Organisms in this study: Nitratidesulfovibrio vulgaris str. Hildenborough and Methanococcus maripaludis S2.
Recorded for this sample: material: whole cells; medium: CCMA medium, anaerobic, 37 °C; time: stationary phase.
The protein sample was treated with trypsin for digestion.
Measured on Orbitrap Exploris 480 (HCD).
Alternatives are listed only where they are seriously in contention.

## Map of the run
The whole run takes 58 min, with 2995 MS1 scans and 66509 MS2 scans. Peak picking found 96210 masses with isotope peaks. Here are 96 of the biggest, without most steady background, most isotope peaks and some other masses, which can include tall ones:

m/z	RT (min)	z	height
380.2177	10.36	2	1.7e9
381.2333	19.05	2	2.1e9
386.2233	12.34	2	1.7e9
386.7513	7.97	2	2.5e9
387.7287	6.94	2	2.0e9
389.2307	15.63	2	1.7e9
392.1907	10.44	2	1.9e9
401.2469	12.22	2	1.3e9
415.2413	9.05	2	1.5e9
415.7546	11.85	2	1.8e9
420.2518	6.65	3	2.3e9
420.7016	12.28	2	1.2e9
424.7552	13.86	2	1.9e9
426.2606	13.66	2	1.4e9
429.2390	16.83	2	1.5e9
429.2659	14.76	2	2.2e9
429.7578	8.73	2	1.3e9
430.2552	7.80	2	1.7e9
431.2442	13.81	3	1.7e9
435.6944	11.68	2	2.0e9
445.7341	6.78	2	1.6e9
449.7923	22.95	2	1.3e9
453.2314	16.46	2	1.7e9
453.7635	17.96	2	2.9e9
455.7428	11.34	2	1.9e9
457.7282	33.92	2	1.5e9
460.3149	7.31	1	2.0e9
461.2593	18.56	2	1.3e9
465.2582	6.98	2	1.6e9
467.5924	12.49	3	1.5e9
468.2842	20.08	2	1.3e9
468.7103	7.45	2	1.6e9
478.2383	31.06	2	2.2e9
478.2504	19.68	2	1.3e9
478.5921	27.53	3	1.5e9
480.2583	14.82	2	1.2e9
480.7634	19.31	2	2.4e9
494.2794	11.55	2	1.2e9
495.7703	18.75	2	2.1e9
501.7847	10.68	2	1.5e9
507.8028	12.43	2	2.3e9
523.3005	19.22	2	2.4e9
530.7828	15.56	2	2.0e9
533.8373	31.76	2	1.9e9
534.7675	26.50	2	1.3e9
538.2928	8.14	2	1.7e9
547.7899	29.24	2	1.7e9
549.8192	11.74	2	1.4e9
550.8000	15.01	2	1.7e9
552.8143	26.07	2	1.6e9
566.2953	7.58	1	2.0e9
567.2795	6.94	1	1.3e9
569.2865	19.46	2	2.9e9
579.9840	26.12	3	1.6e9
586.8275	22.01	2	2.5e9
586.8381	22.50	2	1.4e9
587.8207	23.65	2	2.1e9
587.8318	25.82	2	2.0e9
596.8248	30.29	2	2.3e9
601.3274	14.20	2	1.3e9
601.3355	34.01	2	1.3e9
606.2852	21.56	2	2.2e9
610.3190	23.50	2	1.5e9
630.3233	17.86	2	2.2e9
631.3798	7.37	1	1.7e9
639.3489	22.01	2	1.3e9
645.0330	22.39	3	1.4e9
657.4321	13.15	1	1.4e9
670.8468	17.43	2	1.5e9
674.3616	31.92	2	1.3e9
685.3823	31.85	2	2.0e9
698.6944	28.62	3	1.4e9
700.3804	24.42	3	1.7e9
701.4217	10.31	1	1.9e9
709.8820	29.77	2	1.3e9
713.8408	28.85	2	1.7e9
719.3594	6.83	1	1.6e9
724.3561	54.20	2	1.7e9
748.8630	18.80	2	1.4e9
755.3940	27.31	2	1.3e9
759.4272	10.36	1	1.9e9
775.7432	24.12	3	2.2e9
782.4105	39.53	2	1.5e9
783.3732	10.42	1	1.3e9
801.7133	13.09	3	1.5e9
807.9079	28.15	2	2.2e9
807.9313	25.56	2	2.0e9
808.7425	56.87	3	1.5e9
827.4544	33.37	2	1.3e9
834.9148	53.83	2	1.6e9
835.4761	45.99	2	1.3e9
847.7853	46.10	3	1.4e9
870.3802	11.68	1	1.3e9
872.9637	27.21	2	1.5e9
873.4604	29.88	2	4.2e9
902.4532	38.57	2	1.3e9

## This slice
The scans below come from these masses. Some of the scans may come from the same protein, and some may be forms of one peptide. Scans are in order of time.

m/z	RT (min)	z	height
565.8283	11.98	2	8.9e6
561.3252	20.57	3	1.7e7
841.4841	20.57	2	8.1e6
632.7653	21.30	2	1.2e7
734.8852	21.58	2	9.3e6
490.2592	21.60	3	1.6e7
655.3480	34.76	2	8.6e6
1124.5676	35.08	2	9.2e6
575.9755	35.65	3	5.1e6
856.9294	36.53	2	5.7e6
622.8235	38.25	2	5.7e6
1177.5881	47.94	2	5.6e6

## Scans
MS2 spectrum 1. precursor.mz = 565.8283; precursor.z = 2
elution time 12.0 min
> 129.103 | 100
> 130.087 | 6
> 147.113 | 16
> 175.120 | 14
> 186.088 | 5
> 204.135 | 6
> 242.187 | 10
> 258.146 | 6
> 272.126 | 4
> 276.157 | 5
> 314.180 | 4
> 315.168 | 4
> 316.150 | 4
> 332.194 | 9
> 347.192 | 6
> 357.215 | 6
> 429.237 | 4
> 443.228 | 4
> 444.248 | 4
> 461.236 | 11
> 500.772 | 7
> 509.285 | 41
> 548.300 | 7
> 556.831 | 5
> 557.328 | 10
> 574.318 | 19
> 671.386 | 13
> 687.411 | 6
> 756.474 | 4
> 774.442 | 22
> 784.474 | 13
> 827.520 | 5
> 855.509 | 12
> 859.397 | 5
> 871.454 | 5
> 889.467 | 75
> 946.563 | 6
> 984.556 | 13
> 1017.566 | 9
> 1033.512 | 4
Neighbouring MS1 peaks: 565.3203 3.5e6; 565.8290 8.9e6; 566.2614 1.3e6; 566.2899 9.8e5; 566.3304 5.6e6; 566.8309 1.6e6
Peak assignments: 129.103 is y1-H2O, 130.087 is y1-NH3, 147.113 is y1, 186.088 is internal-QG, 204.135 is y2, 242.187 is b2, 315.168 is y3-NH3, 316.150 is internal-DSI, 332.194 is y3, 357.215 is b3, 429.237 is internal-DSII, 443.228 is y4-H2O, 444.248 is b4, 461.236 is y4, 500.772 is y9-NH3(2+), 509.285 is y9(2+), 557.328 is b5, 574.318 is y5, 687.411 is y6, 774.442 is y7, 871.454 is y8-H2O, 889.467 is y8, 1017.566 is y9
Interpretation: IKDSIIEQGK
Confidence: very strong, 99%
Lower-ranked matches: none
Protein: Isoleucine--tRNA ligase (ileS, Q6LX78, Methanococcus maripaludis)
Likely interfering peptide: RGVGTTVLAEK, 2+, precursor 565.83. Ions: 276.157 is y2, 347.192 is y3, 671.386 is b7, 784.474 is b8, 855.509 is b9, 984.556 is b10

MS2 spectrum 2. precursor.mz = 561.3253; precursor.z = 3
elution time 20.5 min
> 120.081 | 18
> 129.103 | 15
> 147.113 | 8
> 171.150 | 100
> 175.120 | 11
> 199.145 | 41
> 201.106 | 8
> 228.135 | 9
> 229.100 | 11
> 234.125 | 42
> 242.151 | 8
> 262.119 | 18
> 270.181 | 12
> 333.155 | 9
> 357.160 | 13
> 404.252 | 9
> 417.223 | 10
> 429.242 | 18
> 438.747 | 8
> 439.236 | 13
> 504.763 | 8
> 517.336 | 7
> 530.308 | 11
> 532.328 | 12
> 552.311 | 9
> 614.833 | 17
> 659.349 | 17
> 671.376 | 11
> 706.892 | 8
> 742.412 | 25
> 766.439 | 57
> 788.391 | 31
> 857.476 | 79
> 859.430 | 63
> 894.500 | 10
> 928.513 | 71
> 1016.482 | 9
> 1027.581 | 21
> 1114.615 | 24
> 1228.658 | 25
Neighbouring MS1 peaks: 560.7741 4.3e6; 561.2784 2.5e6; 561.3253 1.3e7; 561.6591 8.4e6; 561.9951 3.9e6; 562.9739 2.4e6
Peak assignments: 129.103 is y1-H2O, 147.113 is y1, 171.150 is a2, 199.145 is b2, 228.135 is internal-IN, 242.151 is internal-VAA, 270.181 is b3, 404.252 is y3, 429.242 is y7(2+), 517.336 is y4, 614.833 is y11(2+), 671.376 is y12(2+), 706.892 is y13(2+), 742.412 is y14(2+), 857.476 is y7, 928.513 is y8, 1027.581 is y9, 1114.615 is y10, 1228.658 is y11
Interpretation: VVAAINSVAPNELKEK
Confidence: very strong, 99%
Lower-ranked matches: none
Protein: Isoleucine--tRNA ligase (ileS, Q6LX78, Methanococcus maripaludis)
Likely interfering peptide: NFAEEIQNR, 2+, precursor 560.77. Ions: 175.120 is y1, 262.119 is b2, 333.155 is b3, 417.223 is y3, 530.308 is y4, 659.349 is y5, 788.391 is y6, 859.430 is y7

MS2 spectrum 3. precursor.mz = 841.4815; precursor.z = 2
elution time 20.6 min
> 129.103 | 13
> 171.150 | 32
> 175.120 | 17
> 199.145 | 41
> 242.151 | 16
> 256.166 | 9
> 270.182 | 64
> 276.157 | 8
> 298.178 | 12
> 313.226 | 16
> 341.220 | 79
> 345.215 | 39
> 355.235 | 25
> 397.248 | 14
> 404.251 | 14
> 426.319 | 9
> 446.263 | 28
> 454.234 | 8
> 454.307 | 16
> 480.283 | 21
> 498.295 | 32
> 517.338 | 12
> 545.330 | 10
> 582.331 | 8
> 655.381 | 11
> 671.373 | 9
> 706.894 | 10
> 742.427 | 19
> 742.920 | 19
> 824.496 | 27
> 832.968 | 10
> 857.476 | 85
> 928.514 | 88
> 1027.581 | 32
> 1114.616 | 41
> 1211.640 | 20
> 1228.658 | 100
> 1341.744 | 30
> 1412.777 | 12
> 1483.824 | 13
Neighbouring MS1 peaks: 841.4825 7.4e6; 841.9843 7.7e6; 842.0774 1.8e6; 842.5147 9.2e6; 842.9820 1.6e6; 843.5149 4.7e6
The same neutral mass as scan 2, at another charge and at about the same time. Shared peaks include that scan's y4, y7, y8, y9, y10, y11, y12(2+) and y13(2+).
Peak assignments: 129.103 is y1-H2O, 171.150 is a2, 199.145 is b2, 242.151 is internal-VAA, 256.166 is internal-AAI, 270.182 is b3, 276.157 is y2, 313.226 is a4, 341.220 is b4, 355.235 is internal-VAAI, 404.251 is y3, 454.234 is internal-PNEL, 454.307 is b5, 517.338 is y4, 582.331 is internal-PNELK, 655.381 is b7, 671.373 is y12(2+), 706.894 is y13(2+), 832.968 is precursor-NH3(2+), 857.476 is y7, 928.514 is y8, 1027.581 is y9, 1114.616 is y10, 1211.640 is y11-NH3, 1228.658 is y11, 1341.744 is y12, 1412.777 is y13, 1483.824 is y14
Interpretation: VVAAINSVAPNELKEK
Confidence: very strong, 99%
Lower-ranked matches: none
Protein: Isoleucine--tRNA ligase (ileS, Q6LX78, Methanococcus maripaludis)

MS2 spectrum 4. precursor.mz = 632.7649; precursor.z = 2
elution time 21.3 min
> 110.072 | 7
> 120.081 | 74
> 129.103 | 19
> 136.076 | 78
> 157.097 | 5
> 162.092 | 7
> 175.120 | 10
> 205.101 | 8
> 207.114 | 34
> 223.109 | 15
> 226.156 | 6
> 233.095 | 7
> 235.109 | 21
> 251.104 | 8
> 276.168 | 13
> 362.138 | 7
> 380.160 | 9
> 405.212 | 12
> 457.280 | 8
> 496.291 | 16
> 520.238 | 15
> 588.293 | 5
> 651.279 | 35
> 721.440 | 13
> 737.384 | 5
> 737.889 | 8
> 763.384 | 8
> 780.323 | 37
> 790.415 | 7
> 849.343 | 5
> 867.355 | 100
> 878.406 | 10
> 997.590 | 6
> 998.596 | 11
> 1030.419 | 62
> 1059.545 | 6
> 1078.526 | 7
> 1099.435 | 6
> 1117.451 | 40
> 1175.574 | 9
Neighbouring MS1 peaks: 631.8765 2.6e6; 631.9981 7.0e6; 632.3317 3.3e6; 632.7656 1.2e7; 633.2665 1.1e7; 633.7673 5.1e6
Peak assignments: 120.081 is imm. F, 136.076 is imm. Y, 175.120 is y1, 207.114 is a2, 223.109 is internal-SY-CO, 233.095 is internal-SY-H2O, 235.109 is b2, 251.104 is internal-SY, 276.168 is y2, 380.160 is b3-H2O, 405.212 is y3, 520.238 is y4, 651.279 is y5, 780.323 is y6, 849.343 is y7-H2O, 867.355 is y7, 1030.419 is y8, 1099.435 is y9-H2O, 1117.451 is y9
Interpretation: FSYSEMDETR
Confidence: very strong, 99%
Lower-ranked matches: none
Protein: Isoleucine--tRNA ligase (ileS, Q6LX78, Methanococcus maripaludis)

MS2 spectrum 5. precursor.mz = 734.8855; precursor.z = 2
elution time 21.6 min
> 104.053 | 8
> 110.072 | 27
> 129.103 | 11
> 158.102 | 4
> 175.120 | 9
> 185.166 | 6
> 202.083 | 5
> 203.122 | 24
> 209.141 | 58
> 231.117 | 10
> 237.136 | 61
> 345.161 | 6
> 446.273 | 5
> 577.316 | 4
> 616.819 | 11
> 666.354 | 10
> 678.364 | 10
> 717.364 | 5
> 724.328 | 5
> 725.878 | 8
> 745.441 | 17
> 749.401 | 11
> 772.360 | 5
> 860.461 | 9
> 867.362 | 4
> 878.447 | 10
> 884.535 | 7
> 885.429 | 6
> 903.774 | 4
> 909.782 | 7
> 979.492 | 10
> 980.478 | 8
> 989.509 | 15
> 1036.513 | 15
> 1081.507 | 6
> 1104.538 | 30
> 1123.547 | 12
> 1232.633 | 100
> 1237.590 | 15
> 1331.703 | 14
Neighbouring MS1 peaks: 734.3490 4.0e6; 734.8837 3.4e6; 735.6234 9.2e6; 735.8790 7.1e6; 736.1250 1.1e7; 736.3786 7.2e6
Peak assignments: 110.072 is imm. H, 175.120 is y1, 209.141 is a2, 237.136 is b2, 616.819 is y10(2+), 666.354 is y11(2+), 724.328 is b6, 725.878 is precursor-H2O(2+), 745.441 is y6, 860.461 is y7, 989.509 is y8, 1104.538 is y9, 1232.633 is y10, 1331.703 is y11
Interpretation: HVKDEDAWILSR
Confidence: very strong, 99%
Lower-ranked matches: none
Protein: Isoleucine--tRNA ligase (ileS, Q6LX78, Methanococcus maripaludis)
Likely interfering peptide: MVNSGTEATMSALR, 2+, precursor 734.35. Ions: 231.117 is b2, 345.161 is b3, 446.273 is y4, 577.316 is y5, 678.364 is y6, 749.401 is y7, 878.447 is y8, 979.492 is y9, 1036.513 is y10, 1123.547 is y11, 1237.590 is y12

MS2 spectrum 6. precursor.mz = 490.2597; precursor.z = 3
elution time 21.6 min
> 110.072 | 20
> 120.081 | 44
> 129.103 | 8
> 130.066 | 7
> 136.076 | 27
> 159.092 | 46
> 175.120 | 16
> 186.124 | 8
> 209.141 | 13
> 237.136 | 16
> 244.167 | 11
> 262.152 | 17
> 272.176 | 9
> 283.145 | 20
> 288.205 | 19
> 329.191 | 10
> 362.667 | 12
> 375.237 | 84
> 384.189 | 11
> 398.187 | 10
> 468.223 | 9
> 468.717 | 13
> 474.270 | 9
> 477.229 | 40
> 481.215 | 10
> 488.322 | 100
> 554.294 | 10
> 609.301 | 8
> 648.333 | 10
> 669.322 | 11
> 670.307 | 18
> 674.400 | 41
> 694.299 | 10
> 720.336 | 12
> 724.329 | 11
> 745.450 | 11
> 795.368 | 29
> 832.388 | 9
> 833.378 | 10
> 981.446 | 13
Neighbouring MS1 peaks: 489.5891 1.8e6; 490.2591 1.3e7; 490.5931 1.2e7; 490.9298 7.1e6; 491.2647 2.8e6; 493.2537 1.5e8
Same neutral mass as scan 5, at another charge and at about the same time. Recurring here: that scan's b2, b6 and y1.
Peak assignments: 110.072 is imm. H, 159.092 is imm. W, 175.120 is y1, 209.141 is a2, 237.136 is b2, 262.152 is y2, 329.191 is y5-NH3(2+), 362.667 is b6(2+), 375.237 is y3, 398.187 is b7(2+), 488.322 is y4, 609.301 is b5, 674.400 is y5, 724.329 is b6, 795.368 is b7, 981.446 is b8
Interpretation: HVKDEDAWILSR
Confidence: very strong, 99%
Lower-ranked matches: none
Protein: Isoleucine--tRNA ligase (ileS, Q6LX78, Methanococcus maripaludis)

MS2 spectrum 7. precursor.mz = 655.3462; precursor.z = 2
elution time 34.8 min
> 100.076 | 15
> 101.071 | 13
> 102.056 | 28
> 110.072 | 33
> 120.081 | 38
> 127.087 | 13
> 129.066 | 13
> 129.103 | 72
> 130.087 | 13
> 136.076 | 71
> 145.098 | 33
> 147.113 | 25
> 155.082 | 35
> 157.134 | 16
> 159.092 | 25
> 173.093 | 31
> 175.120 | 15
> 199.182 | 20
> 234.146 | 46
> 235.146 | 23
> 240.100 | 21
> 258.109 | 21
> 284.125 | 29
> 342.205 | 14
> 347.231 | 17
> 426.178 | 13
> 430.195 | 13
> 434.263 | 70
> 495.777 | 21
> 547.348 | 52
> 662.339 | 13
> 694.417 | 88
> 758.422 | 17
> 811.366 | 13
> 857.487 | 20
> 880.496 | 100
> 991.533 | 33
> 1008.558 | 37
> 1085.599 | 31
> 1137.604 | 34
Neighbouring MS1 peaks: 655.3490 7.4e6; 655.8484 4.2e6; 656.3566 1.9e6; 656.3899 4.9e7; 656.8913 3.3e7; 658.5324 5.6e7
Peak assignments: 101.071 is imm. Q, 102.056 is imm. E, 120.081 is imm. F, 129.103 is y1-H2O, 130.087 is y1-NH3, 145.098 is a2, 147.113 is y1, 155.082 is b2-H2O, 159.092 is imm. W, 173.093 is b2, 234.146 is y2, 240.100 is internal-EQ-H2O, 258.109 is internal-EQ, 284.125 is b3-H2O, 347.231 is y3, 430.195 is b4, 434.263 is y4, 495.777 is y8-H2O(2+), 547.348 is y5, 694.417 is y6, 880.496 is y7, 991.533 is y8-NH3, 1008.558 is y8, 1137.604 is y9
Interpretation: ATEQWFLSISK
Confidence: very strong, 99%
Lower-ranked matches: none
Protein: Isoleucine--tRNA ligase (ileS, Q6LX78, Methanococcus maripaludis)

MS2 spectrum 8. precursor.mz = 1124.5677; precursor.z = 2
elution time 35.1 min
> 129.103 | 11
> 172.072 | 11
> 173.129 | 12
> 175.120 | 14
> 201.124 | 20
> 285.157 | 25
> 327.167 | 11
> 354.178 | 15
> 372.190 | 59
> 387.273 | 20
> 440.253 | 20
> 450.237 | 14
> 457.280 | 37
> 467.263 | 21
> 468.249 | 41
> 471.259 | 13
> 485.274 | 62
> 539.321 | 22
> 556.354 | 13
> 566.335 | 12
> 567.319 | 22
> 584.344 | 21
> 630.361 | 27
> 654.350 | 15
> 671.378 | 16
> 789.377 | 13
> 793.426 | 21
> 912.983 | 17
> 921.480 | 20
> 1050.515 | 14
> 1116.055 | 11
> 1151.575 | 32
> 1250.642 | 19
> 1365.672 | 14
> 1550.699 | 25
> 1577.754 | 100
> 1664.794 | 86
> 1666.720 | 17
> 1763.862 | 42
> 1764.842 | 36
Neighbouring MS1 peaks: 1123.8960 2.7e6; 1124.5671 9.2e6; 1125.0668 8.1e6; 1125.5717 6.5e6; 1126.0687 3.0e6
Peak assignments: 172.072 is internal-GN, 173.129 is a2, 175.120 is y1, 201.124 is b2, 285.157 is internal-LGN, 354.178 is b4-H2O, 372.190 is b4, 387.273 is y3, 457.280 is a5, 467.263 is b5-H2O, 468.249 is b5-NH3, 485.274 is b5, 566.335 is b6-H2O, 567.319 is b6-NH3, 584.344 is b6, 630.361 is y6, 654.350 is b7-NH3, 671.378 is b7, 789.377 is y14(2+), 793.426 is y7, 921.480 is y8, 1116.055 is precursor-NH3(2+), 1151.575 is y10, 1250.642 is y11, 1365.672 is y12, 1577.754 is y14, 1664.794 is y15, 1763.862 is y16
Interpretation: SLGNIVSPDDVTEQYGADVLR
Confidence: very strong, 99%
Lower-ranked matches: none
Protein: Isoleucine--tRNA ligase (ileS, Q6LX78, Methanococcus maripaludis)

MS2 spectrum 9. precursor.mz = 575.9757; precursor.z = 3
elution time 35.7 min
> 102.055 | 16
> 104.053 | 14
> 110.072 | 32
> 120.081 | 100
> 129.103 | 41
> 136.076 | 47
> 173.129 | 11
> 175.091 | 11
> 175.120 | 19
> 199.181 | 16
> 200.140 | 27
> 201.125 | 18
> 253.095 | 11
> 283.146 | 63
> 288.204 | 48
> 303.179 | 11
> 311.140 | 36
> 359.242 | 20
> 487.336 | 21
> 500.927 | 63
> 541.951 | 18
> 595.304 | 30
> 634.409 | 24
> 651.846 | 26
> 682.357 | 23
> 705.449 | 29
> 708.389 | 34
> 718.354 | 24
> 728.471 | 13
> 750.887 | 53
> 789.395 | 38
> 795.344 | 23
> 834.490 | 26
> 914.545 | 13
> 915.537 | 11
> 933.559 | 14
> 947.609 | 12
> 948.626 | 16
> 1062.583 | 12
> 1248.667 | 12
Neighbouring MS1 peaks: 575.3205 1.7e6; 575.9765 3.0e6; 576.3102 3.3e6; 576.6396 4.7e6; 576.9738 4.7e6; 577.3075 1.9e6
Peak assignments: 102.055 is imm. E, 120.081 is imm. F, 136.076 is imm. Y, 173.129 is internal-LS-CO, 175.120 is y1, 200.140 is internal-KA, 201.125 is internal-LS, 283.146 is a2, 288.204 is y2, 311.140 is b2, 595.304 is y10(2+), 651.846 is y11(2+), 708.389 is y12(2+), 718.354 is y5, 789.395 is y6
Interpretation: FYLLSANKAWEDLR
Confidence: very strong, 99%
Lower-ranked matches: none
Protein: Isoleucine--tRNA ligase (ileS, Q6LX78, Methanococcus maripaludis)

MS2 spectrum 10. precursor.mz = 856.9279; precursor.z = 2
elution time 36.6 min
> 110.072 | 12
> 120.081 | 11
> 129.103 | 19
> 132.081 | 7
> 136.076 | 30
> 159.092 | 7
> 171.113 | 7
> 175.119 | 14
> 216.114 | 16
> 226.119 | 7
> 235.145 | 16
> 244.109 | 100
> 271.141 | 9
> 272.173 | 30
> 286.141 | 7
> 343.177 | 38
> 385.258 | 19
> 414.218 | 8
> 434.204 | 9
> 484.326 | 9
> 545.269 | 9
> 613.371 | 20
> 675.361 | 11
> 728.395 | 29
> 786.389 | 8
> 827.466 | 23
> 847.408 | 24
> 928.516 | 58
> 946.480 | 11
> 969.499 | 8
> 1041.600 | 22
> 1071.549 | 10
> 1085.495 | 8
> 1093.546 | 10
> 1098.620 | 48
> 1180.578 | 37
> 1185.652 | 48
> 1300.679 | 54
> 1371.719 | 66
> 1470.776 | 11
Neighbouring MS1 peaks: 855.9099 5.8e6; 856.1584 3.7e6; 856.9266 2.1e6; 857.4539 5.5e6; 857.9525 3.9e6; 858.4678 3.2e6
Peak assignments: 120.081 is imm. F, 136.076 is imm. Y, 159.092 is imm. W, 175.119 is y1, 235.145 is a2, 271.141 is internal-VNG, 414.218 is internal-WNI, 434.204 is b4, 675.361 is y5, 847.408 is y7, 946.480 is y8, 1093.546 is y9, 1180.578 is y10
Interpretation: YVNGVSFVGDWNISR
Confidence: very strong, 99%
Lower-ranked matches: none
Protein: Isoleucine--tRNA ligase (ileS, Q6LX78, Methanococcus maripaludis)

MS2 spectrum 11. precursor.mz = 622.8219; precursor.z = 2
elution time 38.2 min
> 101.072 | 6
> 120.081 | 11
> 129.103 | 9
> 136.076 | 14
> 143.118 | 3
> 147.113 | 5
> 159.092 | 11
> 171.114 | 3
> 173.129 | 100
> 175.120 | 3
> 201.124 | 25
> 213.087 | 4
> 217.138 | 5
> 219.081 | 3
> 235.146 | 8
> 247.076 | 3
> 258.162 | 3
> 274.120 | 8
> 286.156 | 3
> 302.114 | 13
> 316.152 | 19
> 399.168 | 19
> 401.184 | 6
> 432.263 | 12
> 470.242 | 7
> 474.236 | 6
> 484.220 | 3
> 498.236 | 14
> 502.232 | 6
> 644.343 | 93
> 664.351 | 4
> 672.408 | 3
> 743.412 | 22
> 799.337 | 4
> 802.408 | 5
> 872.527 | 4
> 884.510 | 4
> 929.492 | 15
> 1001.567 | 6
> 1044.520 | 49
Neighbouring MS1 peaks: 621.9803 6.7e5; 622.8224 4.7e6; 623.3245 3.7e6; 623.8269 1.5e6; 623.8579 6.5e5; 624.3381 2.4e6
Peak assignments: 129.103 is y1-H2O, 147.113 is y1, 159.092 is imm. W, 173.129 is a2, 201.124 is b2, 213.087 is internal-PD, 258.162 is internal-WV-CO, 274.120 is internal-DW-CO, 286.156 is internal-WV, 302.114 is internal-DW, 316.152 is b3, 399.168 is internal-PDW, 401.184 is internal-VDW, 432.263 is y3, 474.236 is a4, 484.220 is b4-H2O, 498.236 is internal-DWVP, 502.232 is b4, 644.343 is y5, 743.412 is y6, 929.492 is y7, 1044.520 is y8
Interpretation: TVDWVPDWVK
Confidence: very strong, 99%
Lower-ranked matches: none
Protein: Isoleucine--tRNA ligase (ileS, Q6LX78, Methanococcus maripaludis)

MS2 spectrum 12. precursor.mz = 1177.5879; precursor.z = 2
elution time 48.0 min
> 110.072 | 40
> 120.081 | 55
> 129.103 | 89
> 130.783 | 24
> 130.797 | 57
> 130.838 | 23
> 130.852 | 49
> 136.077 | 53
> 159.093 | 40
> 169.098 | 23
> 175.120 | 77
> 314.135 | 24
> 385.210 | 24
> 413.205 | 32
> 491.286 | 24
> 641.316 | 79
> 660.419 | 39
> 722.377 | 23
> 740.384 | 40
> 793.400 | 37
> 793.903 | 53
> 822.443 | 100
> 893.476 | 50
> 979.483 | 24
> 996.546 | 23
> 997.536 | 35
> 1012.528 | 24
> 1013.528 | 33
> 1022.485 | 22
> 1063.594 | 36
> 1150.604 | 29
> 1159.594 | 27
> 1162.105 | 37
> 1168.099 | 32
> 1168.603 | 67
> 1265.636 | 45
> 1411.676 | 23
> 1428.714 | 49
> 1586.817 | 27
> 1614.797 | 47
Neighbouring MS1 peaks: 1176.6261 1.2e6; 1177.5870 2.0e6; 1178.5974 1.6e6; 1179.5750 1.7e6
Peak assignments: 129.103 is y1-H2O, 136.077 is imm. Y, 159.093 is imm. W, 169.098 is internal-AP, 314.135 is b3, 385.210 is a4, 413.205 is b4, 491.286 is y5, 641.316 is b6, 722.377 is b7-H2O, 740.384 is b7, 822.443 is y8, 893.476 is y9, 1063.594 is y11, 1150.604 is y12, 1265.636 is y13, 1411.676 is y14-NH3, 1428.714 is y14, 1614.797 is y15
Interpretation: TPDVLDVWYDSGLAPYASIGSK
Confidence: very strong, 99%
Lower-ranked matches: none
Protein: Isoleucine--tRNA ligase (ileS, Q6LX78, Methanococcus maripaludis)

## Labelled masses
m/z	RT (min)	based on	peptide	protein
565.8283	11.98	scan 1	IKDSIIEQGK	ileS
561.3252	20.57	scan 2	VVAAINSVAPNELKEK	ileS
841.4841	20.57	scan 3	VVAAINSVAPNELKEK	ileS
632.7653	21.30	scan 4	FSYSEMDETR	ileS
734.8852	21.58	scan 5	HVKDEDAWILSR	ileS
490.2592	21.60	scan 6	HVKDEDAWILSR	ileS
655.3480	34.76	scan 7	ATEQWFLSISK	ileS
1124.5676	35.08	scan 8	SLGNIVSPDDVTEQYGADVLR	ileS
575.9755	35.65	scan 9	FYLLSANKAWEDLR	ileS
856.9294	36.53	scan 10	YVNGVSFVGDWNISR	ileS
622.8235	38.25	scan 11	TVDWVPDWVK	ileS
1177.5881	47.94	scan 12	TPDVLDVWYDSGLAPYASIGSK	ileS

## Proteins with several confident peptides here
- Scans 1, 2, 3, 4, 5, 6, 7, 8, 9, 10, 11 and 12: 10 peptides of Isoleucine--tRNA ligase (ileS, Q6LX78, Methanococcus maripaludis). These scans cover residues 416-446, 449-463, 526-547, 602-646, 677-688 and 886-901 of its 1034 residues.